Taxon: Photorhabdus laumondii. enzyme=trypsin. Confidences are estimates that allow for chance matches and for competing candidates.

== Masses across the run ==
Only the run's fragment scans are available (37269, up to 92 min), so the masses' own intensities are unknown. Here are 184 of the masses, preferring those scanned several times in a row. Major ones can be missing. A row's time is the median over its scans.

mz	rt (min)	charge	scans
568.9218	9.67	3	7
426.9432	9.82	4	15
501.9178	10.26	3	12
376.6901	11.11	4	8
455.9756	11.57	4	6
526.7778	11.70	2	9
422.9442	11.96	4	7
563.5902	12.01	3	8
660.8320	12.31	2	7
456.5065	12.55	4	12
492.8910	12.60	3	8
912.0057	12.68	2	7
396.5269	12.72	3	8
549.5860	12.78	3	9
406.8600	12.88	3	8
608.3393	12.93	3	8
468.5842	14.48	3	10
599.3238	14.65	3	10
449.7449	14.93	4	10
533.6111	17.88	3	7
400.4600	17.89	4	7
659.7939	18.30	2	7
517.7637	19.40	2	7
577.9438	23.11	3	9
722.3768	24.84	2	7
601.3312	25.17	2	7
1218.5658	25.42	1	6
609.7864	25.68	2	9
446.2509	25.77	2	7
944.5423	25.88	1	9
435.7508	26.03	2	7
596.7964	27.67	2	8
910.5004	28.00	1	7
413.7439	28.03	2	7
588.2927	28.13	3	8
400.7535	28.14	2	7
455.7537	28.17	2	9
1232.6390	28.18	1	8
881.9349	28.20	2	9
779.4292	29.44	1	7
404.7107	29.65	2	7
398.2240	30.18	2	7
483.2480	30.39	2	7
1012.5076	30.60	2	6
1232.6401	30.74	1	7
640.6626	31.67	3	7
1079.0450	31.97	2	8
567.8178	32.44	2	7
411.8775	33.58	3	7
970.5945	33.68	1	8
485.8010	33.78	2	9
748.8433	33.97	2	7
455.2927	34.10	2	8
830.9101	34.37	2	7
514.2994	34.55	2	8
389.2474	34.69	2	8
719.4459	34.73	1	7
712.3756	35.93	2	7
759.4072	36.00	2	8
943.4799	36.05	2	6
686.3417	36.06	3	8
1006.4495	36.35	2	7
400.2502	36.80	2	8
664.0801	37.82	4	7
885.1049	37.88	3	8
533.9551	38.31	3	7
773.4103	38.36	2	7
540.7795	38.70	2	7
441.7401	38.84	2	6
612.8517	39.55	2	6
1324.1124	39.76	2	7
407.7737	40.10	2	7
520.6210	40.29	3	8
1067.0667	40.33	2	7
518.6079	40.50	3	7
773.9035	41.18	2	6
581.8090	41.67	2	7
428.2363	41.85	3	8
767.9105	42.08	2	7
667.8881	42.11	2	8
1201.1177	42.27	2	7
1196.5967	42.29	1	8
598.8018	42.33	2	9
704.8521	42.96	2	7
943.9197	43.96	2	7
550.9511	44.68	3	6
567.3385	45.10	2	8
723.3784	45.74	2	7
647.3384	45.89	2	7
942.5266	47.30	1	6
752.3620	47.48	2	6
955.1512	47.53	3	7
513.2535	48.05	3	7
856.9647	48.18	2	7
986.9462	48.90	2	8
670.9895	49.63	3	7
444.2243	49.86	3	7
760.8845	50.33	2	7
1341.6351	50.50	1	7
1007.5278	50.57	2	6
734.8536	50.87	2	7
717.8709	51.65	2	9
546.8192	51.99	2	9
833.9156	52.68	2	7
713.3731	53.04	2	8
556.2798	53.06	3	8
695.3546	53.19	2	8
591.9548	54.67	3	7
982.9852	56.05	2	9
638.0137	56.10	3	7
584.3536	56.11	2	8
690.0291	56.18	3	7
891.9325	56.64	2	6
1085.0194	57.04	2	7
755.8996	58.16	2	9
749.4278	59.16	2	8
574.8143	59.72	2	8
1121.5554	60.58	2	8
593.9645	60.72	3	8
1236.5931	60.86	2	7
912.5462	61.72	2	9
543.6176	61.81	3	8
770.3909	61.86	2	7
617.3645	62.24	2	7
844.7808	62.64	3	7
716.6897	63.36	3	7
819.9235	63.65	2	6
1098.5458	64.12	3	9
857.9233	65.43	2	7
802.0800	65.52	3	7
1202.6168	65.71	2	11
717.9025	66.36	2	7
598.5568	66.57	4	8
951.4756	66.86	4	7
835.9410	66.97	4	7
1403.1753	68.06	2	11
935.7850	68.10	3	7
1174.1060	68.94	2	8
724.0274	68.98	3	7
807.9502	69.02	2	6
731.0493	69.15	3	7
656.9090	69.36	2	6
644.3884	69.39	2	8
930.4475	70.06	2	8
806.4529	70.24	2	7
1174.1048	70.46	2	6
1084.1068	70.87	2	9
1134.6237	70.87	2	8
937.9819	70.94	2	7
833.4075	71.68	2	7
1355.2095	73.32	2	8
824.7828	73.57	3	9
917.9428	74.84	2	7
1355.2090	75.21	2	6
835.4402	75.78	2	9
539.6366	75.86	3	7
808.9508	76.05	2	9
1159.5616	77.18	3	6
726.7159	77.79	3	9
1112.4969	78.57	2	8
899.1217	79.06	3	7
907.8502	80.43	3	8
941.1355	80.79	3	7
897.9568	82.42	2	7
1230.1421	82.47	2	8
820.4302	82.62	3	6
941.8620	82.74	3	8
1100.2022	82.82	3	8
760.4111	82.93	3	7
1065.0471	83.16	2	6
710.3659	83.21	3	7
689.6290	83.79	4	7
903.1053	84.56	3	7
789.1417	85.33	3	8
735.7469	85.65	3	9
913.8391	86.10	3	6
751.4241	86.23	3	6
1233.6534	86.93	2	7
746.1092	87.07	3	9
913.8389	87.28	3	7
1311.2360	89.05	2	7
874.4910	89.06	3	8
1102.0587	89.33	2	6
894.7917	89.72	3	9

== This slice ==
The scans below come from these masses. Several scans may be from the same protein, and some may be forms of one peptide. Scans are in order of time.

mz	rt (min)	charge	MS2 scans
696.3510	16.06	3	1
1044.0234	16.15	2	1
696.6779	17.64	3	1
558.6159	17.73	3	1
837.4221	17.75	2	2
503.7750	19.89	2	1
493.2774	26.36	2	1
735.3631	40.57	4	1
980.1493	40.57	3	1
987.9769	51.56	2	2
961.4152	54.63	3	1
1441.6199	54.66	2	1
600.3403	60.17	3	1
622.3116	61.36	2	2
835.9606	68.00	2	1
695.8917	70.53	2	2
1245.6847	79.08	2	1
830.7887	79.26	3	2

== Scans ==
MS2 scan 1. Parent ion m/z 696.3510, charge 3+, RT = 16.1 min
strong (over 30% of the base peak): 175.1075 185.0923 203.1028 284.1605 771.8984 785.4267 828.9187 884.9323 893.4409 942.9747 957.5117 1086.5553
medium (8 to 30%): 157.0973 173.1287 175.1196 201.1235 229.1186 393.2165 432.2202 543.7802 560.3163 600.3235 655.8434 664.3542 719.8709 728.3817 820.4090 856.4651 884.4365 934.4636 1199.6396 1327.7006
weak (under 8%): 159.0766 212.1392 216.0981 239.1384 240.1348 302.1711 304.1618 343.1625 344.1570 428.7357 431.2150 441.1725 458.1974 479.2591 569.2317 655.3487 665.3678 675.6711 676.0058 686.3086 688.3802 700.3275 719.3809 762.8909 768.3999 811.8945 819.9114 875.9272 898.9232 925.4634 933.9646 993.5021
Assigned peaks: 173.13 internal-TV-CO, 175.11 a2, 175.12 y1, 185.09 b2-H2O, 201.12 internal-TV, 203.10 b2, 216.10 internal-SQ, 229.12 internal-VE, 284.16 b3-H2O, 302.17 b3, 304.16 y2, 343.16 internal-VEN, 344.16 internal-SQQ, 393.22 y6++, 428.74 y7++, 431.22 b4, 432.22 y3, 458.20 internal-NSQQ, 479.26 y8++, 543.78 y9++, 560.32 y4, 600.32 y10++, 655.35 y11-H2O++, 655.84 y11-NH3++, 664.35 y11++, 688.38 y5, 719.38 y12-H2O++, 719.87 y12-NH3++, 728.38 y12++, 762.89 y13-H2O++, 768.40 y6-NH3, 771.90 y13++, 785.43 y6, 820.41 y14-NH3++, 828.92 y14++, 856.47 y7, 884.44 y15-H2O++, 884.93 y15-NH3++, 893.44 y15++, 933.96 y16-H2O++, 934.46 y16-NH3++, 942.97 y16++, 957.51 y8, 993.50 y17++, 1086.56 y9, 1199.64 y10, 1327.70 y11
Best hit: TTVENSQQLETAPQKQER 0.99
Protein: Uroporphyrinogen-III C-methyltransferase (hemX, A0A6L9JIF1)

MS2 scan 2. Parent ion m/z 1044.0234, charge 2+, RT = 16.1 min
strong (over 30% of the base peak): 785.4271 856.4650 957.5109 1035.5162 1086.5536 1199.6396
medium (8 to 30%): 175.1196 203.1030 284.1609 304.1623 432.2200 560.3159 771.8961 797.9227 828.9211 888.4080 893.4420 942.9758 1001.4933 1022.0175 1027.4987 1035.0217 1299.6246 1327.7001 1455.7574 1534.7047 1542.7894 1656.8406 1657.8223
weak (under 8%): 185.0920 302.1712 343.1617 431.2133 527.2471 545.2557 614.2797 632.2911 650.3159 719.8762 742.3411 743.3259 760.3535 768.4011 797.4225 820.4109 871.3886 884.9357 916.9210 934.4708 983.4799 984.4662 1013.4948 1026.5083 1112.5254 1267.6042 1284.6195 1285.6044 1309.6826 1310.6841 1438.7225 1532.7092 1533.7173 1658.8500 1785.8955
The same neutral mass as scan 1, at another charge and at about the same time. Recurring here: scan 1's y8, y9, y10, y11, y13++, y14++, y15++ and y16++.
Assigned peaks: 175.12 y1, 185.09 b2-H2O, 203.10 b2, 284.16 b3-H2O, 302.17 b3, 304.16 y2, 343.16 internal-VEN, 431.21 b4, 432.22 y3, 527.25 b5-H2O, 545.26 b5, 560.32 y4, 614.28 b6-H2O, 632.29 b6, 719.88 y12-NH3++, 742.34 b7-H2O, 743.33 b7-NH3, 760.35 b7, 768.40 y6-NH3, 771.90 y13++, 785.43 y6, 820.41 y14-NH3++, 828.92 y14++, 856.47 y7, 871.39 b8-NH3, 884.94 y15-NH3++, 888.41 b8, 893.44 y15++, 934.47 y16-NH3++, 942.98 y16++, 957.51 y8, 983.48 b9-H2O, 984.47 b9-NH3, 1001.49 b9, 1035.02 p-H2O++, 1035.52 p-NH3++, 1086.55 y9, 1112.53 b10-H2O, 1199.64 y10, 1284.62 b12-H2O, 1285.60 b12-NH3, 1309.68 y11-H2O, 1310.68 y11-NH3, 1327.70 y11, 1438.72 y12-NH3, 1455.76 y12, 1542.79 y13, 1656.84 y14, 1657.82 y14 isotope, 1658.85 y14 2nd isotope
Best hit: TTVENSQQLETAPQKQER 0.99
Protein: Uroporphyrinogen-III C-methyltransferase (hemX, A0A6L9JIF1)

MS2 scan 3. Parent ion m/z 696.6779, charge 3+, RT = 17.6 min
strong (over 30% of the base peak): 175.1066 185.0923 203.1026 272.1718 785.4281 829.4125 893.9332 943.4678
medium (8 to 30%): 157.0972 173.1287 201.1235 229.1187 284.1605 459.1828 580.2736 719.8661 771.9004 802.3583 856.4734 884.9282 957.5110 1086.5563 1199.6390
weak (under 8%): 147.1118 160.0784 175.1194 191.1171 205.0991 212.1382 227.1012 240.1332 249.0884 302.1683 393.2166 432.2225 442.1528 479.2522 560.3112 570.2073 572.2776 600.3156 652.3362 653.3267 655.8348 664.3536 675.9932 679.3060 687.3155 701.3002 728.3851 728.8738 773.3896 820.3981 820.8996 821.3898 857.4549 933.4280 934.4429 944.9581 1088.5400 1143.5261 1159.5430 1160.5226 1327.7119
Compared with scan 2, this peptide measures about 0.98 Da heavier. Recurring here: that scan's y4, y6, y7, y8, y9, y10, y11 and y13++. Moved by the same mass, divided by the ion's charge: that scan's y14++ to 829.41, y15++ to 893.93, y16++ to 943.47.
Assigned peaks: 173.13 internal-TV-CO, 175.11 a2, 175.12 y1, 185.09 b2-H2O, 201.12 internal-TV, 203.10 b2, 229.12 internal-VE, 284.16 b3-H2O, 302.17 b3, 393.22 y6++, 432.22 y3, 459.18 internal-N(deam)SQQ, 560.31 y4, 600.32 y10++, 655.83 y11-NH3++, 664.35 y11++, 719.87 y12-NH3++, 728.39 y12++, 771.90 y13++, 785.43 y6, 820.40 b15-NH3++, 820.90 y14-NH3++, 821.39 y14-NH3++ isotope, 829.41 y14++, 856.47 y7, 884.93 y15-H2O++, 893.93 y15++, 943.47 y16++, 957.51 y8, 1086.56 y9, 1199.64 y10, 1327.71 y11
Best hit: TTVEN(deam)SQQLETAPQKQER 0.90
Protein: Uroporphyrinogen-III C-methyltransferase (hemX, A0A6L9JIF1)

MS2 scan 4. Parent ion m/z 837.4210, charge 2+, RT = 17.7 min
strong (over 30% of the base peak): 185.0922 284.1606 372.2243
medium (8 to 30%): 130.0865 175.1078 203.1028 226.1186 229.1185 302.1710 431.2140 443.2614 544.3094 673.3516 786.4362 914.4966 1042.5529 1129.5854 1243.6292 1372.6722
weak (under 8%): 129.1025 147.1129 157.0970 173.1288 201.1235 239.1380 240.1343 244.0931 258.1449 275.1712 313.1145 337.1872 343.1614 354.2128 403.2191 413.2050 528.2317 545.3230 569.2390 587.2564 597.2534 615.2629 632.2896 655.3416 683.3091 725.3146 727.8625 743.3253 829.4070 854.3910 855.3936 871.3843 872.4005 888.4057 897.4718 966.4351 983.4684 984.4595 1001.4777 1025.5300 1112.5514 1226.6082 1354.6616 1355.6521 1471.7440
Compared with scan 1, this peptide measures about 413.20 Da lighter. Recurring here: scan 1's b2, b3 and b4. Moved by the same mass: scan 1's y4 to 147.11 (y1 here), y5 to 275.17 (y2 here), y6 to 372.22 (y3 here), y7 to 443.26 (y4 here), y8 to 544.31 (y5 here).
Assigned peaks: 129.10 y1-H2O, 130.09 y1-NH3, 147.11 y1, 173.13 internal-TV-CO, 175.11 a2, 185.09 b2-H2O, 201.12 internal-TV, 203.10 b2, 226.12 internal-PQ, 229.12 internal-VE, 244.09 internal-EN, 258.14 y2-NH3, 275.17 y2, 284.16 b3-H2O, 302.17 b3, 343.16 internal-VEN, 354.21 y3-H2O, 372.22 y3, 403.22 a4, 413.21 b4-H2O, 431.21 b4, 443.26 y4, 528.23 b5-NH3, 544.31 y5, 615.26 b6-NH3, 632.29 b6, 655.34 y6-H2O, 673.35 y6, 727.86 y13-NH3++, 743.33 b7-NH3, 786.44 y7, 871.38 b8-NH3, 872.40 b8-NH3 isotope, 888.41 b8, 897.47 y8-NH3, 914.50 y8, 984.46 b9-NH3, 1025.53 y9-NH3, 1042.55 y9, 1129.59 y10, 1226.61 y11-NH3, 1243.63 y11, 1354.66 y12-H2O, 1355.65 y12-NH3, 1372.67 y12, 1471.74 y13
Best hit: TTVENSQQLETAPQK 0.99
Protein: Uroporphyrinogen-III C-methyltransferase (hemX, A0A6L9JIF1)

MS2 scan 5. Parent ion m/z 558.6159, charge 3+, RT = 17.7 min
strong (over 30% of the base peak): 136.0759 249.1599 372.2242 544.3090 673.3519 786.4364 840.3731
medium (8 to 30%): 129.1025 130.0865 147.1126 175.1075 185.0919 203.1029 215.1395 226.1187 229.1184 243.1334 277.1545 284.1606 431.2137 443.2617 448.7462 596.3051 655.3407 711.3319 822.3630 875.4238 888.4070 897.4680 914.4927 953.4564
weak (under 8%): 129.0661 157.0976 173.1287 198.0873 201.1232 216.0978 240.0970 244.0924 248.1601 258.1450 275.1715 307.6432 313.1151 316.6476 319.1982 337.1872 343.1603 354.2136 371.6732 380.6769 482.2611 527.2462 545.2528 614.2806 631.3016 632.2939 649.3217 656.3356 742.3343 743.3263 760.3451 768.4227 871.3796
The same neutral mass as scan 4, at another charge and at about the same time. Recurring here: that scan's y1, y2, y3, y4, y5, y6, y7 and y8.
Assigned peaks: 129.10 y1-H2O, 130.09 y1-NH3, 147.11 y1, 173.13 internal-TV-CO, 175.11 a2, 185.09 b2-H2O, 198.09 internal-SQ-H2O, 201.12 internal-TV, 203.10 b2, 215.14 internal-LE-CO, 216.10 internal-SQ, 226.12 internal-PQ, 229.12 internal-VE, 243.13 internal-LE, 244.09 internal-EN, 258.15 y2-NH3, 275.17 y2, 284.16 b3-H2O, 343.16 internal-VEN, 354.21 y3-H2O, 372.22 y3, 431.21 b4, 443.26 y4, 448.75 y8-H2O++, 527.25 b5-H2O, 544.31 y5, 545.25 b5, 614.28 b6-H2O, 632.29 b6, 655.34 y6-H2O, 656.34 y6-H2O isotope, 673.35 y6, 742.33 b7-H2O, 743.33 b7-NH3, 760.35 b7, 768.42 y7-H2O, 786.44 y7, 871.38 b8-NH3, 888.41 b8, 897.47 y8-NH3, 914.49 y8
Best hit: TTVENSQQLETAPQK 0.99
Protein: Uroporphyrinogen-III C-methyltransferase (hemX, A0A6L9JIF1)
Likely also present: YIEDNYATK, charge 2, m/z 558.76; its peaks: 248.16 y2, 277.15 b2, 319.20 y3, 482.26 y4, 596.31 y5, 711.33 y6, 840.37 y7, 953.46 y8

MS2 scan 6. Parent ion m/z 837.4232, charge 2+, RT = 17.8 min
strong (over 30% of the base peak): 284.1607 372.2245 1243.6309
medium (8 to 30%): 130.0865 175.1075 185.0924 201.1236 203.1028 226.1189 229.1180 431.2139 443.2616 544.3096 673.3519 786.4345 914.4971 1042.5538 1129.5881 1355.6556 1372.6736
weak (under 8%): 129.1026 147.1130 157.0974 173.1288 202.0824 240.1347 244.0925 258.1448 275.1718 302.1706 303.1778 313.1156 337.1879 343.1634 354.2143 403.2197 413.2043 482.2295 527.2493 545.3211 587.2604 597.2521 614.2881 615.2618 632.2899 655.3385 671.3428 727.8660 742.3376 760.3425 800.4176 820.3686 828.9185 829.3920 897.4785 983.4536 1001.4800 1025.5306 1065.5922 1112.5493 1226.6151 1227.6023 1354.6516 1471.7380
The same precursor as scan 4 and at about the same time. Shared peaks include that scan's y6, y7, y8, y9, y10, y11, y12 and y13.
Assigned peaks: 129.10 y1-H2O, 130.09 y1-NH3, 147.11 y1, 173.13 internal-TV-CO, 175.11 a2, 185.09 b2-H2O, 201.12 internal-TV, 202.08 internal-NS, 203.10 b2, 226.12 internal-PQ, 229.12 internal-VE, 244.09 internal-EN, 258.14 y2-NH3, 275.17 y2, 284.16 b3-H2O, 302.17 b3, 343.16 internal-VEN, 354.21 y3-H2O, 372.22 y3, 403.22 a4, 413.20 b4-H2O, 431.21 b4, 443.26 y4, 527.25 b5-H2O, 544.31 y5, 545.32 y5 isotope, 615.26 b6-NH3, 632.29 b6, 655.34 y6-H2O, 673.35 y6, 727.87 y13-NH3++, 742.34 b7-H2O, 760.34 b7, 786.43 y7, 914.50 y8, 1025.53 y9-NH3, 1042.55 y9, 1129.59 y10, 1243.63 y11, 1354.65 y12-H2O, 1355.66 y12-NH3, 1372.67 y12, 1471.74 y13
Best hit: TTVENSQQLETAPQK 0.99
Protein: Uroporphyrinogen-III C-methyltransferase (hemX, A0A6L9JIF1)

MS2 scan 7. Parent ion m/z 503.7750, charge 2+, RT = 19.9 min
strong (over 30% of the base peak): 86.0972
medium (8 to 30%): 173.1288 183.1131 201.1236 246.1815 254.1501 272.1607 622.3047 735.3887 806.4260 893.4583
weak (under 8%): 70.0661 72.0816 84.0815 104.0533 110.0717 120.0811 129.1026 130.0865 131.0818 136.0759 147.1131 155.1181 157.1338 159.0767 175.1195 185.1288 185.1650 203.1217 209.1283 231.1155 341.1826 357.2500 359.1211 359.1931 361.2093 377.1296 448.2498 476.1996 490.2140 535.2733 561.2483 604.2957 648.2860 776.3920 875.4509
Assigned peaks: 72.08 V immonium, 84.08 K-NH3 immonium, 86.10 L/I immonium, 129.10 y1-H2O, 130.09 y1-NH3, 131.08 internal-SA-CO, 147.11 y1, 157.13 internal-AL-CO, 159.08 internal-SA, 173.13 a2, 183.11 b2-H2O, 185.13 internal-AL, 201.12 b2, 246.18 y2, 254.15 b3-H2O, 272.16 b3, 359.19 y7-H2O++, 361.21 y3, 377.13 internal-SSSD, 535.27 y5, 604.30 y6-H2O, 622.30 y6, 735.39 y7, 806.43 y8, 875.45 y9-H2O, 893.46 y9
Best hit: ISALSSSDVK 0.99
Protein: Uroporphyrinogen-III C-methyltransferase (hemX, A0A6L9JIF1)

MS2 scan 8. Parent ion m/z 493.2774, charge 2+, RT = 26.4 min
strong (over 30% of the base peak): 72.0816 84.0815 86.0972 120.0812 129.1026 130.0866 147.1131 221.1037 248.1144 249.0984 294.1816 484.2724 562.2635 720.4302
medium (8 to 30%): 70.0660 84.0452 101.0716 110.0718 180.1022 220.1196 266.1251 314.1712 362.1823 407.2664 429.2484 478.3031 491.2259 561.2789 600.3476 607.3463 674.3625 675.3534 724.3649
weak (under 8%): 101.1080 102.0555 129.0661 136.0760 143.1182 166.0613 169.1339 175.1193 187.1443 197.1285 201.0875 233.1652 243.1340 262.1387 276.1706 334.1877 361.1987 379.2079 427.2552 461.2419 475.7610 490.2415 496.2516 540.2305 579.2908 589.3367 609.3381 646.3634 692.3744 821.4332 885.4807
Assigned peaks: 84.05 E-H2O immonium, 84.08 K-NH3 immonium, 86.10 L/I immonium, 101.07 a1, 101.11 K immonium, 102.06 E immonium, 110.07 H immonium, 120.08 F immonium, 129.10 y1-H2O, 130.09 y1-NH3, 147.11 y1, 201.09 internal-EA, 243.13 internal-IE, 248.11 b2-H2O, 249.10 b2-NH3, 266.13 b2, 276.17 y2-H2O, 294.18 y2, 314.17 internal-IEA, 361.20 b3-H2O, 362.18 b3-NH3, 379.21 b3, 407.27 y3, 427.26 internal-IEAL, 429.25 y7++, 461.24 internal-EALF, 478.30 y4, 484.27 p-H2O++, 490.24 b4-H2O, 491.23 b4-NH3, 561.28 b5-H2O, 562.26 b5-NH3, 579.29 b5, 589.34 y5-H2O, 607.35 y5, 674.36 b6-H2O, 675.35 b6-NH3, 692.37 b6, 720.43 y6, 821.43 b7-H2O
Best hit: QHIEALFK 0.99
Protein: Uroporphyrinogen-III C-methyltransferase (hemX, A0A6L9JIF1)

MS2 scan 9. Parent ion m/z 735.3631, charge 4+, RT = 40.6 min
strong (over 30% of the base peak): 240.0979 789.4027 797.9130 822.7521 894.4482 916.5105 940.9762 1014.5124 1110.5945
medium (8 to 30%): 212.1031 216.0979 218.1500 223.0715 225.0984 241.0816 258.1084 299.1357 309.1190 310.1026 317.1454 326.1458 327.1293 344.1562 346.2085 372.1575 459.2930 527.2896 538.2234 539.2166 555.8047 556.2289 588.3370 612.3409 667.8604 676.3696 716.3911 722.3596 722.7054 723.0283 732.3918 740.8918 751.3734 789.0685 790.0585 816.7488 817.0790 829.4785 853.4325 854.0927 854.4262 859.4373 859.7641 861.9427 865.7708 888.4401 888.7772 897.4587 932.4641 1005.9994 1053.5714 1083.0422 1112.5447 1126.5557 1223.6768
Assigned peaks: 216.10 internal-QS, 218.15 y2, 225.10 internal-SH, 240.10 b2-H2O, 241.08 b2-NH3, 258.11 b2, 317.15 a3, 326.15 internal-QSQ-H2O, 327.13 b3-H2O, 344.16 internal-QSQ, 346.21 y3, 372.16 internal-QNE, 459.29 y4, 527.29 y9++, 555.80 y10++, 588.34 y5, 612.34 y11++, 667.86 y12-NH3++, 676.37 y12++, 716.39 y6, 722.36 y19+++, 722.71 y19+++ isotope, 723.03 y19+++ 2nd isotope, 740.89 y13++, 751.37 y20+++, 789.07 y21+++, 789.40 y14-NH3++, 797.91 y14++, 822.75 y22+++, 829.48 y7, 853.43 y15-NH3++, 861.94 y15++, 894.45 y24+++, 897.46 y16++, 916.51 y8, 932.46 y17-NH3++, 940.98 y17++, 1006.00 y18-NH3++, 1014.51 y18++, 1053.57 y9, 1083.04 y19++, 1110.59 y10, 1126.56 y20++, 1223.68 y11
Best hit: EQSQTLSHFSAQNEQLGHSLQELQAK 0.99
Protein: Uroporphyrinogen-III C-methyltransferase (hemX, A0A6L9JIF1)

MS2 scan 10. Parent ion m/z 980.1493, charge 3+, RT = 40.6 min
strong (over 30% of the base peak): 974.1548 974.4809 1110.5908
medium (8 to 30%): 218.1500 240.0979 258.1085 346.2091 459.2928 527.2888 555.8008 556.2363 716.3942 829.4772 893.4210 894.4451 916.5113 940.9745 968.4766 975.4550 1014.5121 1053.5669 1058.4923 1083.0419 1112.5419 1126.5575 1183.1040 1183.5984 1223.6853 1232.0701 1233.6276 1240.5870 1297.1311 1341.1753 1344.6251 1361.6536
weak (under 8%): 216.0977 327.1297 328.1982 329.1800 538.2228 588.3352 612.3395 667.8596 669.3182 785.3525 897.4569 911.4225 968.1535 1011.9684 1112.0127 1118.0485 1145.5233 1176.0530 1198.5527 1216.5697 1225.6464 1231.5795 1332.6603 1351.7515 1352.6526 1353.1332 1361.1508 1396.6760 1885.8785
The same neutral mass as scan 9, at another charge and at about the same time. Shared peaks include that scan's y11, y11++, y16++, y17++, y18++, y19++, y20++ and y24+++.
Assigned peaks: 216.10 internal-QS, 218.15 y2, 240.10 b2-H2O, 258.11 b2, 327.13 b3-H2O, 328.20 y3-H2O, 329.18 y3-NH3, 346.21 y3, 459.29 y4, 527.29 y9++, 555.80 y10++, 556.24 b5-H2O, 588.34 y5, 612.34 y11++, 667.86 y12-NH3++, 669.32 b6-H2O, 716.39 y6, 785.35 b14-H2O++, 829.48 y7, 893.42 b8-H2O, 894.45 y24+++, 897.46 y16++, 911.42 b8, 916.51 y8, 940.97 y17++, 974.15 p-H2O+++, 974.48 p-NH3+++, 1011.97 b18++, 1014.51 y18++, 1053.57 y9, 1058.49 b9, 1083.04 y19++, 1110.59 y10, 1112.01 b20++, 1118.05 y20-NH3++, 1126.56 y20++, 1145.52 b10, 1176.05 b21++, 1183.10 y21++, 1183.60 y21++ isotope, 1198.55 b11-H2O, 1216.57 b11, 1223.69 y11, 1231.58 b22-H2O++, 1232.07 b22-NH3++, 1233.63 y22++, 1240.59 b22++, 1297.13 b23++, 1332.66 y24-NH3++, 1341.18 y24++, 1344.63 b12, 1351.75 y12, 1352.65 b24-NH3++, 1353.13 b24-NH3++ isotope, 1361.15 b24++, 1361.65 b24++ isotope, 1396.68 b25++, 1885.88 b17
Best hit: EQSQTLSHFSAQNEQLGHSLQELQAK 0.99
Protein: Uroporphyrinogen-III C-methyltransferase (hemX, A0A6L9JIF1)

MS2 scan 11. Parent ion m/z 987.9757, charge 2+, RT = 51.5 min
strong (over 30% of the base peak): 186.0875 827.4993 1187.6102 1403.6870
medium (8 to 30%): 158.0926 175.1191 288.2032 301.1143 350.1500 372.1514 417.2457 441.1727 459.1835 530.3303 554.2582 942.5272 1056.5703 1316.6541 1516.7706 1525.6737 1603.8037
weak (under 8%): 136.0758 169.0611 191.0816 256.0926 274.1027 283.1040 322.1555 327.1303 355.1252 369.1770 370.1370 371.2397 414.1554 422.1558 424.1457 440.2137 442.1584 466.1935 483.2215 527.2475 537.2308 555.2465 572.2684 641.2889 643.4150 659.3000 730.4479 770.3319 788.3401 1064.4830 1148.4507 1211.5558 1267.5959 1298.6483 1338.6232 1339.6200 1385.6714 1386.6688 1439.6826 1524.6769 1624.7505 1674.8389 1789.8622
Assigned peaks: 158.09 a2, 169.06 b2-NH3, 175.12 y1, 186.09 b2, 256.09 internal-DAS-H2O, 274.10 internal-DAS, 283.10 b3-H2O, 288.20 y2, 301.11 b3, 327.13 internal-NDP, 355.13 b4-NH3, 372.15 b4, 417.25 y3, 441.17 b5-H2O, 442.16 b5-NH3, 459.18 b5, 530.33 y4, 554.26 b6-H2O, 555.25 b6-NH3, 572.27 b6, 641.29 b7-H2O, 643.42 y5, 659.30 b7, 730.45 y6, 770.33 b8-H2O, 788.34 b8, 827.50 y7, 942.53 y8, 1056.57 y9, 1148.45 b11, 1187.61 y10, 1298.65 y11-H2O, 1316.65 y11, 1385.67 y12-H2O, 1386.67 y12-NH3, 1403.69 y12, 1516.77 y13, 1603.80 y14, 1674.84 y15, 1789.86 y16
Best hit: NADASLSEMNDPSLIEIR 0.99
Protein: Uroporphyrinogen-III C-methyltransferase (hemX, A0A6L9JIF1)

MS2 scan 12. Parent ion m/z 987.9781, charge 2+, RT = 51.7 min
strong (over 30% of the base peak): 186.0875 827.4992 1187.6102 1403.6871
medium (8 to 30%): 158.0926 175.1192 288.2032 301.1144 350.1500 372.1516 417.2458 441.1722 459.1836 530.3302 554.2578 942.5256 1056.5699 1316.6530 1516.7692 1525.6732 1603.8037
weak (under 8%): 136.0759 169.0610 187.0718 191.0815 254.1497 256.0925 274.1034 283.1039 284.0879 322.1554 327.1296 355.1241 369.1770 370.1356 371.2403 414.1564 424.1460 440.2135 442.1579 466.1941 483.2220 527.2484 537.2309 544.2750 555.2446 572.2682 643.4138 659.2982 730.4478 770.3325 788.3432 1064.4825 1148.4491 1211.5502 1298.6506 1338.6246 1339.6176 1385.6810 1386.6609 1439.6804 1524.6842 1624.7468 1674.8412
Same precursor as scan 11 and at about the same time. Recurring here: that scan's y8, y9, y10, y11, y12, y13, y14 and y15.
Assigned peaks: 158.09 a2, 169.06 b2-NH3, 175.12 y1, 186.09 b2, 187.07 internal-AD, 256.09 internal-DAS-H2O, 274.10 internal-DAS, 283.10 b3-H2O, 284.09 b3-NH3, 288.20 y2, 301.11 b3, 327.13 internal-NDP, 355.12 b4-NH3, 372.15 b4, 414.16 internal-NDPS, 417.25 y3, 441.17 b5-H2O, 442.16 b5-NH3, 459.18 b5, 530.33 y4, 544.28 a6, 554.26 b6-H2O, 555.24 b6-NH3, 572.27 b6, 643.41 y5, 659.30 b7, 730.45 y6, 770.33 b8-H2O, 788.34 b8, 827.50 y7, 942.53 y8, 1056.57 y9, 1148.45 b11, 1187.61 y10, 1298.65 y11-H2O, 1316.65 y11, 1385.68 y12-H2O, 1386.66 y12-NH3, 1403.69 y12, 1516.77 y13, 1603.80 y14, 1674.84 y15
Best hit: NADASLSEMNDPSLIEIR 0.99
Protein: Uroporphyrinogen-III C-methyltransferase (hemX, A0A6L9JIF1)

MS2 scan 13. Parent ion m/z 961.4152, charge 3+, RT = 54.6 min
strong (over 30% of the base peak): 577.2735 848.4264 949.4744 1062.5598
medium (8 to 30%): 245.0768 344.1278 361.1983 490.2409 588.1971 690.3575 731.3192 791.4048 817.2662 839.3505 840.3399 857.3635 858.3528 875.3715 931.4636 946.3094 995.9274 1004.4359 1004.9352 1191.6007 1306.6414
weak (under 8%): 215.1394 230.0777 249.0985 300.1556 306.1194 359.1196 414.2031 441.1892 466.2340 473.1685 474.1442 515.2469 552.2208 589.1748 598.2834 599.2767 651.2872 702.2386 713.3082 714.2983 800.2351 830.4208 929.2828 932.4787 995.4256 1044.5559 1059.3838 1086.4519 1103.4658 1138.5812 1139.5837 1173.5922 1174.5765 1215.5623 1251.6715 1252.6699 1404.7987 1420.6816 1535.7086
Assigned peaks: 215.14 internal-LT, 230.08 internal-DN, 245.08 internal-DE, 300.16 b3, 344.13 internal-PMD, 359.12 internal-EDN, 361.20 y2, 414.20 b4, 466.23 y8-H2O++, 473.17 internal-PMDE, 474.14 internal-DEDN, 490.24 y3, 515.25 b5, 577.27 y4, 588.20 internal-PMDED, 598.28 b6-H2O, 599.28 b6-H2O isotope, 690.36 y5, 702.24 internal-PMDEDN, 713.31 b7-H2O, 714.30 b7-NH3, 731.32 b7, 791.40 y6, 830.42 y7-H2O, 848.43 y7, 857.36 b9-H2O, 858.35 b9-NH3, 875.37 b9, 931.46 y8-H2O, 932.48 y8-H2O isotope, 949.47 y8, 995.43 y17-H2O++, 995.93 y17-NH3++, 1004.44 y17++, 1004.94 y17++ isotope, 1044.56 y9-H2O, 1062.56 y9, 1103.47 b11, 1173.59 y10-H2O, 1174.58 y10-NH3, 1191.60 y10, 1420.68 y12, 1535.71 y13
Best hit: LADNTTDGSPMDEDNDELTGTLSEWR 0.99
Protein: Uroporphyrinogen-III C-methyltransferase (hemX, A0A6L9JIF1)

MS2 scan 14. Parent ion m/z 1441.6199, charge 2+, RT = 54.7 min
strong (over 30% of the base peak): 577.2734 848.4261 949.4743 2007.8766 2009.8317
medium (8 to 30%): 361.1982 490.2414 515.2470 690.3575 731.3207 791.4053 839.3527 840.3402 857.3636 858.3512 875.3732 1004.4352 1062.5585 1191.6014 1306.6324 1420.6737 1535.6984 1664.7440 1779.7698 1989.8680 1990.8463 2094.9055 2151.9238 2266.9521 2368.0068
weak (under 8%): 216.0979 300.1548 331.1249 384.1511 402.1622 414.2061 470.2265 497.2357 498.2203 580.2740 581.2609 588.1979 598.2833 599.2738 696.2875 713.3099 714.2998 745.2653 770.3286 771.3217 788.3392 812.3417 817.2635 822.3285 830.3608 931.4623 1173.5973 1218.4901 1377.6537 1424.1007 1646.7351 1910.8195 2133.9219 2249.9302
Same neutral mass as scan 13, at another charge and at about the same time. Recurring here: scan 13's y6, y7, y8, y9, y10, y12, y13 and y17++.
Assigned peaks: 216.10 internal-NT, 300.15 b3, 331.12 internal-DNT, 361.20 y2, 402.16 internal-ADNT, 490.24 y3, 497.24 b5-H2O, 498.22 b5-NH3, 515.25 b5, 577.27 y4, 588.20 internal-PMDED, 598.28 b6-H2O, 599.27 b6-NH3, 690.36 y5, 713.31 b7-H2O, 714.30 b7-NH3, 731.32 b7, 770.33 b8-H2O, 771.32 b8-NH3, 788.34 b8, 791.41 y6, 848.43 y7, 857.36 b9-H2O, 858.35 b9-NH3, 875.37 b9, 931.46 y8-H2O, 949.47 y8, 1004.44 y17++, 1062.56 y9, 1173.60 y10-H2O, 1191.60 y10, 1218.49 b12, 1306.63 y11, 1420.67 y12, 1535.70 y13, 1646.74 y14-H2O, 1664.74 y14, 1779.77 y15, 1910.82 y16, 1989.87 y17-H2O, 1990.85 y17-NH3, 2007.88 y17, 2094.91 y18, 2133.92 y19-H2O, 2151.92 y19, 2249.93 y20-NH3, 2266.95 y20, 2368.01 y21
Best hit: LADNTTDGSPMDEDNDELTGTLSEWR 0.99
Protein: Uroporphyrinogen-III C-methyltransferase (hemX, A0A6L9JIF1)

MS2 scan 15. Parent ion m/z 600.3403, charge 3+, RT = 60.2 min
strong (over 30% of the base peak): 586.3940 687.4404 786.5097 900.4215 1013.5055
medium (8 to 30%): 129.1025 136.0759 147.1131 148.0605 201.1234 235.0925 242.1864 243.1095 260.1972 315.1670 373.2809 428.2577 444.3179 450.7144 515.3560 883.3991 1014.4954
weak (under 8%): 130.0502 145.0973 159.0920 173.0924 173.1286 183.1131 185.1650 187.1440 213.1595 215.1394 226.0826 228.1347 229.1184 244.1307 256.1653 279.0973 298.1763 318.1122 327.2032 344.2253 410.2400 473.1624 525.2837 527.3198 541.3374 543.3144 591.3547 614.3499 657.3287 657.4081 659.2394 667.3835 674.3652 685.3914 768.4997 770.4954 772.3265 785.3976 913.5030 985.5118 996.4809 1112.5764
Assigned peaks: 129.10 y1-H2O, 145.10 internal-TA-CO, 147.11 y1, 159.09 W immonium, 173.09 internal-TA, 173.13 internal-VT-CO, 183.11 internal-VT-H2O, 185.17 internal-IV-CO, 187.14 y3++, 201.12 internal-VT, 213.16 internal-IV, 229.12 internal-DI, 242.19 b2, 244.13 internal-TAA, 256.17 internal-AAL, 260.20 y2, 315.17 internal-TAAA, 327.20 internal-AAAL, 344.23 y7++, 373.28 y3, 444.32 y4, 450.71 b7++, 473.16 internal-NDQD, 515.36 y5, 525.28 b4-NH3, 586.39 y6, 687.44 y7, 768.50 y8-H2O, 785.40 b6, 786.51 y8, 883.40 b7-NH3, 900.42 b7, 985.51 a8, 996.48 b8-NH3, 1013.51 b8, 1014.50 b8 isotope, 1112.58 b9
Best hit: KLWNDQDIVTAAALLK 0.99
Protein: Uroporphyrinogen-III C-methyltransferase (hemX, A0A6L9JIF1)

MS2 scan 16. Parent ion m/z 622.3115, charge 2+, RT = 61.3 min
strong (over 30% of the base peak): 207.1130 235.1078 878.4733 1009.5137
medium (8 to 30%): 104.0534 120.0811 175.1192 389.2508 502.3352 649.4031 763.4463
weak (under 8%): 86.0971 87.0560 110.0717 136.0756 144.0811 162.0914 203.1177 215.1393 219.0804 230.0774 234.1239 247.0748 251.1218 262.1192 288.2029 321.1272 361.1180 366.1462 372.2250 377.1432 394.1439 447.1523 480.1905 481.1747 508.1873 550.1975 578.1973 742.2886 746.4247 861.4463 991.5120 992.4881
Assigned peaks: 86.10 L/I immonium, 87.06 N immonium, 104.05 M immonium, 120.08 F immonium, 175.12 y1, 207.11 a2, 215.14 internal-IT, 219.08 internal-MD-CO, 230.08 internal-DN, 234.12 internal-NF-CO, 235.11 b2, 247.07 internal-MD, 262.12 internal-NF, 288.20 y2, 361.12 internal-MDN, 366.15 b3, 372.23 y3-NH3, 377.14 internal-DNF, 389.25 y3, 394.14 internal-FMD, 481.17 b4, 502.34 y4, 508.19 internal-FMDN, 578.20 b5-NH3, 649.40 y5, 742.29 b6, 746.42 y6-NH3, 763.45 y6, 861.45 y7-NH3, 878.47 y7, 991.51 y8-H2O, 992.49 y8-NH3, 1009.51 y8
Best hit: SFMDNFITIR 0.99
Protein: Uroporphyrinogen-III C-methyltransferase (hemX, A0A6L9JIF1)

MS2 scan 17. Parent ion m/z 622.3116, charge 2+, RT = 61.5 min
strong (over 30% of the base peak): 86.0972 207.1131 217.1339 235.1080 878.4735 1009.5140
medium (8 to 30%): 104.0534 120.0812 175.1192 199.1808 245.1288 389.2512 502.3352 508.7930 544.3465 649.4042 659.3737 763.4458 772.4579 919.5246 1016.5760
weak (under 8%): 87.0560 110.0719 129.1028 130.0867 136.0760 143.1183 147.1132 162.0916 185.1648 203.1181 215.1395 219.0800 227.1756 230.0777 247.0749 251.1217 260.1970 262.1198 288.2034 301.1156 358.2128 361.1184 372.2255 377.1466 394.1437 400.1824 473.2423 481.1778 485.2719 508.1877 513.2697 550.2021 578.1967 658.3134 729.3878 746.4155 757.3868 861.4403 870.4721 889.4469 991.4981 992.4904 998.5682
Same precursor as scan 16 and at about the same time. Shared peaks include that scan's y1, y2, y3, y4, y5, y6, y7 and y8.
Assigned peaks: 86.10 L/I immonium, 87.06 N immonium, 104.05 M immonium, 120.08 F immonium, 175.12 y1, 207.11 a2, 215.14 internal-IT, 219.08 internal-MD-CO, 230.08 internal-DN, 235.11 b2, 247.07 internal-MD, 262.12 internal-NF, 288.20 y2, 361.12 internal-MDN, 372.23 y3-NH3, 377.15 internal-DNF, 389.25 y3, 394.14 internal-FMD, 481.18 b4, 502.34 y4, 508.19 internal-FMDN, 578.20 b5-NH3, 649.40 y5, 746.42 y6-NH3, 763.45 y6, 861.44 y7-NH3, 878.47 y7, 991.50 y8-H2O, 992.49 y8-NH3, 1009.51 y8
Best hit: SFMDNFITIR 0.99
Protein: Uroporphyrinogen-III C-methyltransferase (hemX, A0A6L9JIF1)
Likely also present: LIPFLDGQVIK, charge 2, m/z 621.88; its peaks: 147.11 y1, 227.18 b2, 260.20 y2, 544.35 y5, 659.37 y6, 772.46 y7, 919.52 y8, 1016.58 y9

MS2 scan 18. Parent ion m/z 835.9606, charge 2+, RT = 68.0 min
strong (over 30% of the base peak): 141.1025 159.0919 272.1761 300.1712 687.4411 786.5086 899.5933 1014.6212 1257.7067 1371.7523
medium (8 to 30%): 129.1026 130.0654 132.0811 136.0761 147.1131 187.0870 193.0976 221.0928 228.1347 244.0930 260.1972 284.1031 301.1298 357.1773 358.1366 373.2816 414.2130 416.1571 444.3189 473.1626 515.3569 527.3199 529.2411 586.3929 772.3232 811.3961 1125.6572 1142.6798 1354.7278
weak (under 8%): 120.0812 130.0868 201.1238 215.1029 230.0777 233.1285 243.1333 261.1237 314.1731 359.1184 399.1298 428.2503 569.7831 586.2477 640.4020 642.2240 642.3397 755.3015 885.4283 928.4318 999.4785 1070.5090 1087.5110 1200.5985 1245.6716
Compared with scan 15, the neutral mass is about 128.09 Da lighter. Shared peaks include scan 15's y1, y2, y3, y4, y5, y6, y7 and y8. Shifted by that mass: scan 15's b7 to 772.32 (b6 here).
Assigned peaks: 129.10 y1-H2O, 130.09 y1-NH3, 147.11 y1, 159.09 W immonium, 201.12 internal-VT, 230.08 internal-ND, 244.09 internal-DQ, 260.20 y2, 272.18 a2, 300.17 b2, 301.13 internal-WN, 357.18 internal-QDI, 358.14 internal-NDQ, 359.12 internal-DQD, 373.28 y3, 414.21 b3, 416.16 internal-WND, 444.32 y4, 473.16 internal-NDQD, 515.36 y5, 529.24 b4, 586.39 y6, 687.44 y7, 755.30 b6-NH3, 772.32 b6, 786.51 y8, 899.59 y9, 1014.62 y10, 1125.66 y11-NH3, 1142.68 y11, 1257.71 y12, 1354.73 y13-NH3, 1371.75 y13
Best hit: LWNDQDIVTAAALLK 0.99
Protein: Uroporphyrinogen-III C-methyltransferase (hemX, A0A6L9JIF1)

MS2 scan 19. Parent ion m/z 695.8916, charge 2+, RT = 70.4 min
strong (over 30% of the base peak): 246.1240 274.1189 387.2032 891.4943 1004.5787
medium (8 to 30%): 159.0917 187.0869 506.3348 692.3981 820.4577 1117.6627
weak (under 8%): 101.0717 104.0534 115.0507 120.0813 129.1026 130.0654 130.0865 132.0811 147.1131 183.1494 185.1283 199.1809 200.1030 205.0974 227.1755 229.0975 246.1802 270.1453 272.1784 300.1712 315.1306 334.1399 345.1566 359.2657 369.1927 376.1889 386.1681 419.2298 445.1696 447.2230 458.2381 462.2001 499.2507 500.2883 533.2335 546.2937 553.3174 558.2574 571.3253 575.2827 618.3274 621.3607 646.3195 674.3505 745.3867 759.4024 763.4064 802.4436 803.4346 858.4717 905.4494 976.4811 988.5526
Assigned peaks: 101.07 Q immonium, 120.08 F immonium, 129.10 y1-H2O, 130.09 y1-NH3, 147.11 y1, 159.09 W immonium, 185.13 internal-LA, 199.18 internal-LL-CO, 200.10 internal-AQ, 227.18 internal-LL, 246.12 a2, 246.18 y2, 272.18 internal-WL-CO, 274.12 b2, 300.17 internal-WL, 315.13 internal-QAD, 334.14 internal-ADF, 359.27 y3, 369.19 b3-H2O, 376.19 internal-DFL, 386.17 internal-AQAD, 387.20 b3, 447.22 internal-ADFL, 462.20 internal-QADF, 500.29 b4, 506.33 y4, 553.32 b5-H2O, 571.33 b5, 621.36 y5, 692.40 y6, 802.44 y7-H2O, 803.43 y7-NH3, 820.46 y7, 891.49 y8, 1004.58 y9, 1117.66 y10
Best hit: SWLLAQADFLVK 0.99
Protein: Uroporphyrinogen-III C-methyltransferase (hemX, A0A6L9JIF1)

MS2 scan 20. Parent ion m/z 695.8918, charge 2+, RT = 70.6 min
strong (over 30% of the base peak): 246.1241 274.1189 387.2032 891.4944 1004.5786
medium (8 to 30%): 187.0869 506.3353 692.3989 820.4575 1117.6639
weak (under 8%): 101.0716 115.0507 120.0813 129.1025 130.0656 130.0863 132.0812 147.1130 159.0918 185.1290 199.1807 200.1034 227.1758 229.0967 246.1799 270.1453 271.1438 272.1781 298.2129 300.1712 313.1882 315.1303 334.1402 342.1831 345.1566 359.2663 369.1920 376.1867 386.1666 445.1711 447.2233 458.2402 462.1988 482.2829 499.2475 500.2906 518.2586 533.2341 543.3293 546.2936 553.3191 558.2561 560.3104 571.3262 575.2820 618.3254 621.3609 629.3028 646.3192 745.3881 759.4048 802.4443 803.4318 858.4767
The same precursor as scan 19 and at about the same time. The peaks in common include scan 19's y3, y4, y5, y6, y7, y8, y9 and y10.
Assigned peaks: 101.07 Q immonium, 120.08 F immonium, 129.10 y1-H2O, 130.09 y1-NH3, 147.11 y1, 159.09 W immonium, 185.13 internal-LA, 199.18 internal-LL-CO, 200.10 internal-AQ, 227.18 internal-LL, 246.12 a2, 246.18 y2, 271.14 internal-AQA, 272.18 internal-WL-CO, 274.12 b2, 298.21 internal-LLA, 300.17 internal-WL, 313.19 internal-LAQ, 315.13 internal-QAD, 334.14 internal-ADF, 359.27 y3, 369.19 b3-H2O, 376.19 internal-DFL, 386.17 internal-AQAD, 387.20 b3, 447.22 internal-ADFL, 462.20 internal-QADF, 500.29 b4, 506.34 y4, 543.33 a5, 553.32 b5-H2O, 571.33 b5, 621.36 y5, 692.40 y6, 802.44 y7-H2O, 803.43 y7-NH3, 820.46 y7, 891.49 y8, 1004.58 y9, 1117.66 y10
Best hit: SWLLAQADFLVK 0.99
Protein: Uroporphyrinogen-III C-methyltransferase (hemX, A0A6L9JIF1)

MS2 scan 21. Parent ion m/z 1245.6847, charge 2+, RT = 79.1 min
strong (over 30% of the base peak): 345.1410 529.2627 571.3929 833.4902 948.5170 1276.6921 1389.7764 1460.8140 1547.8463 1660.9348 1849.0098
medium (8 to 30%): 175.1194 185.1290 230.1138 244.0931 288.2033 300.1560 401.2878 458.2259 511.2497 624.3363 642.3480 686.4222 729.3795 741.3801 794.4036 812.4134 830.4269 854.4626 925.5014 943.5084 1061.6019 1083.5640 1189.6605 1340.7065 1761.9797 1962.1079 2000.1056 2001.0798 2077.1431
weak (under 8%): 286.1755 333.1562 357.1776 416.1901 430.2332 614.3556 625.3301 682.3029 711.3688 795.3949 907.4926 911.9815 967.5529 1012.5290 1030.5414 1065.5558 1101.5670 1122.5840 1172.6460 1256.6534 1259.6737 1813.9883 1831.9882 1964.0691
Assigned peaks: 175.12 y1, 185.13 b2, 230.11 internal-TQ, 244.09 internal-QD, 286.18 b3, 288.20 y2, 345.14 internal-TQD, 357.18 internal-QDI, 401.29 y3, 458.23 internal-ITQD, 511.25 b5-H2O, 529.26 b5, 571.39 y5, 614.36 a6, 624.34 b6-H2O, 625.33 b6-H2O isotope, 642.35 b6, 686.42 y6, 711.37 b7-H2O, 729.38 b7, 812.41 b8-H2O, 830.43 b8, 833.49 y7, 925.50 b9-H2O, 943.51 b9, 948.52 y8, 1012.53 b10-H2O, 1030.54 b10, 1061.60 y9, 1083.56 b11-H2O, 1189.66 y10, 1259.67 y11-NH3, 1276.69 y11, 1389.78 y12, 1460.81 y13, 1547.85 y14, 1660.93 y15, 1761.98 y16, 1831.99 y17-NH3, 1849.01 y17, 1962.11 y18
Best hit: AITQDISTLSAISQIDFDGIILR 0.90
Protein: Uroporphyrinogen-III C-methyltransferase (hemX, A0A6L9JIF1)

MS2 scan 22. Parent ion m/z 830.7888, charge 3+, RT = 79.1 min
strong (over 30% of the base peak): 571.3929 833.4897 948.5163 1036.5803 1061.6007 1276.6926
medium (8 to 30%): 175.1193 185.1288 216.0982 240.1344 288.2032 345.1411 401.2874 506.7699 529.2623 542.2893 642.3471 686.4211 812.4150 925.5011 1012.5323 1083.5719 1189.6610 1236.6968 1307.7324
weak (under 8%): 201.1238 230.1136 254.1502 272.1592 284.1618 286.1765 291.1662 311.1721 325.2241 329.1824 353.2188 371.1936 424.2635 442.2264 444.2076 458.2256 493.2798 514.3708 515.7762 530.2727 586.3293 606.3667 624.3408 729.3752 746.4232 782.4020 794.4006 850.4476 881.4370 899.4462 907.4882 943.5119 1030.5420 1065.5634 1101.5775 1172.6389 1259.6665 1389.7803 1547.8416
The same neutral mass as scan 21, in a different charge state and at about the same time. Recurring here: scan 21's y6, y7, y8, y9, y10, y11, y12 and y14.
Assigned peaks: 175.12 y1, 185.13 b2, 201.12 internal-IS, 216.10 internal-SQ, 230.11 internal-TQ, 254.15 internal-LSA-H2O, 272.16 internal-LSA, 286.18 b3, 288.20 y2, 311.17 internal-ISQ-H2O, 329.18 internal-ISQ, 345.14 internal-TQD, 401.29 y3, 444.21 internal-QDIS, 458.23 internal-ITQD, 514.37 y4, 529.26 b5, 530.27 b5 isotope, 571.39 y5, 586.33 y10-H2O++, 624.34 b6-H2O, 642.35 b6, 686.42 y6, 729.38 b7, 812.42 b8-H2O, 833.49 y7, 925.50 b9-H2O, 943.51 b9, 948.52 y8, 1012.53 b10-H2O, 1030.54 b10, 1061.60 y9, 1083.57 b11-H2O, 1101.58 b11, 1172.64 y10-NH3, 1189.66 y10, 1259.67 y11-NH3, 1276.69 y11, 1389.78 y12, 1547.84 y14
Best hit: AITQDISTLSAISQIDFDGIILR 0.99
Protein: Uroporphyrinogen-III C-methyltransferase (hemX, A0A6L9JIF1)

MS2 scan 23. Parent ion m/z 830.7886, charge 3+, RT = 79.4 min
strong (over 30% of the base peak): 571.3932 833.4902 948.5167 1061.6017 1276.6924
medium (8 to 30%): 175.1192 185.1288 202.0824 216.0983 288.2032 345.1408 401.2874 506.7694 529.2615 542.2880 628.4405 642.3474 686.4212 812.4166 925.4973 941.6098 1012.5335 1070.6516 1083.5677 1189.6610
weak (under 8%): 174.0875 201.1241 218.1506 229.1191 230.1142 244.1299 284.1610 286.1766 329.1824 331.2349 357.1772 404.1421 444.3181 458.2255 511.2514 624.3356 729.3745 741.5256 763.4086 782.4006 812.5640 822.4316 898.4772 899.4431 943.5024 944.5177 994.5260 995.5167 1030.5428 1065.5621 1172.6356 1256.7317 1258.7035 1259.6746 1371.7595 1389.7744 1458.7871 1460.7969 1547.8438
The same precursor as scan 22 and at about the same time. The peaks in common include scan 22's y6, y7, y8, y9, y10, y11, y12 and y14.
Assigned peaks: 175.12 y1, 185.13 b2, 201.12 internal-IS, 216.10 internal-SQ, 229.12 internal-DI, 230.11 internal-TQ, 286.18 b3, 288.20 y2, 329.18 internal-ISQ, 345.14 internal-TQD, 357.18 internal-QDI, 401.29 y3, 458.23 internal-ITQD, 511.25 b5-H2O, 529.26 b5, 571.39 y5, 624.34 b6-H2O, 642.35 b6, 686.42 y6, 729.37 b7, 812.42 b8-H2O, 833.49 y7, 925.50 b9-H2O, 943.50 b9, 944.52 b9 isotope, 948.52 y8, 1012.53 b10-H2O, 1030.54 b10, 1061.60 y9, 1083.57 b11-H2O, 1172.64 y10-NH3, 1189.66 y10, 1259.67 y11-NH3, 1276.69 y11, 1371.76 y12-H2O, 1389.77 y12, 1547.84 y14
Best hit: AITQDISTLSAISQIDFDGIILR 0.99
Protein: Uroporphyrinogen-III C-methyltransferase (hemX, A0A6L9JIF1)

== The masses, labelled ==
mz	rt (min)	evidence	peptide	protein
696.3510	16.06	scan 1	TTVENSQQLETAPQKQER	hemX
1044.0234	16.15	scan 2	TTVENSQQLETAPQKQER	hemX
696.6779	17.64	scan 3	TTVEN(deam)SQQLETAPQKQER	hemX
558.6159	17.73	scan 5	TTVENSQQLETAPQK	hemX
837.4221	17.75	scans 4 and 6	TTVENSQQLETAPQK	hemX
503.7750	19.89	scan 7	ISALSSSDVK	hemX
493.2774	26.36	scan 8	QHIEALFK	hemX
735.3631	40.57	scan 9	EQSQTLSHFSAQNEQLGHSLQELQAK	hemX
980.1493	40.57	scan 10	EQSQTLSHFSAQNEQLGHSLQELQAK	hemX
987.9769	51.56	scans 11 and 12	NADASLSEMNDPSLIEIR	hemX
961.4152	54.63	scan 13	LADNTTDGSPMDEDNDELTGTLSEWR	hemX
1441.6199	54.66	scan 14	LADNTTDGSPMDEDNDELTGTLSEWR	hemX
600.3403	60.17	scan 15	KLWNDQDIVTAAALLK	hemX
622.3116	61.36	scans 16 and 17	SFMDNFITIR	hemX
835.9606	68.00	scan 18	LWNDQDIVTAAALLK	hemX
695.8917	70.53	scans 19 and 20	SWLLAQADFLVK	hemX
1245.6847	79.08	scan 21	AITQDISTLSAISQIDFDGIILR	hemX
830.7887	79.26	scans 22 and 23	AITQDISTLSAISQIDFDGIILR	hemX

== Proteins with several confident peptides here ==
- Scans 1, 2, 3, 4, 5, 6, 7, 8, 9, 10, 11, 12, 13, 14, 15, 16, 17, 18, 19, 20, 21, 22 and 23: 12 peptides of Uroporphyrinogen-III C-methyltransferase (hemX, A0A6L9JIF1). These scans cover residues 19-36, 90-145, 150-183, 185-207, 220-245 and 254-263 of its 377 residues.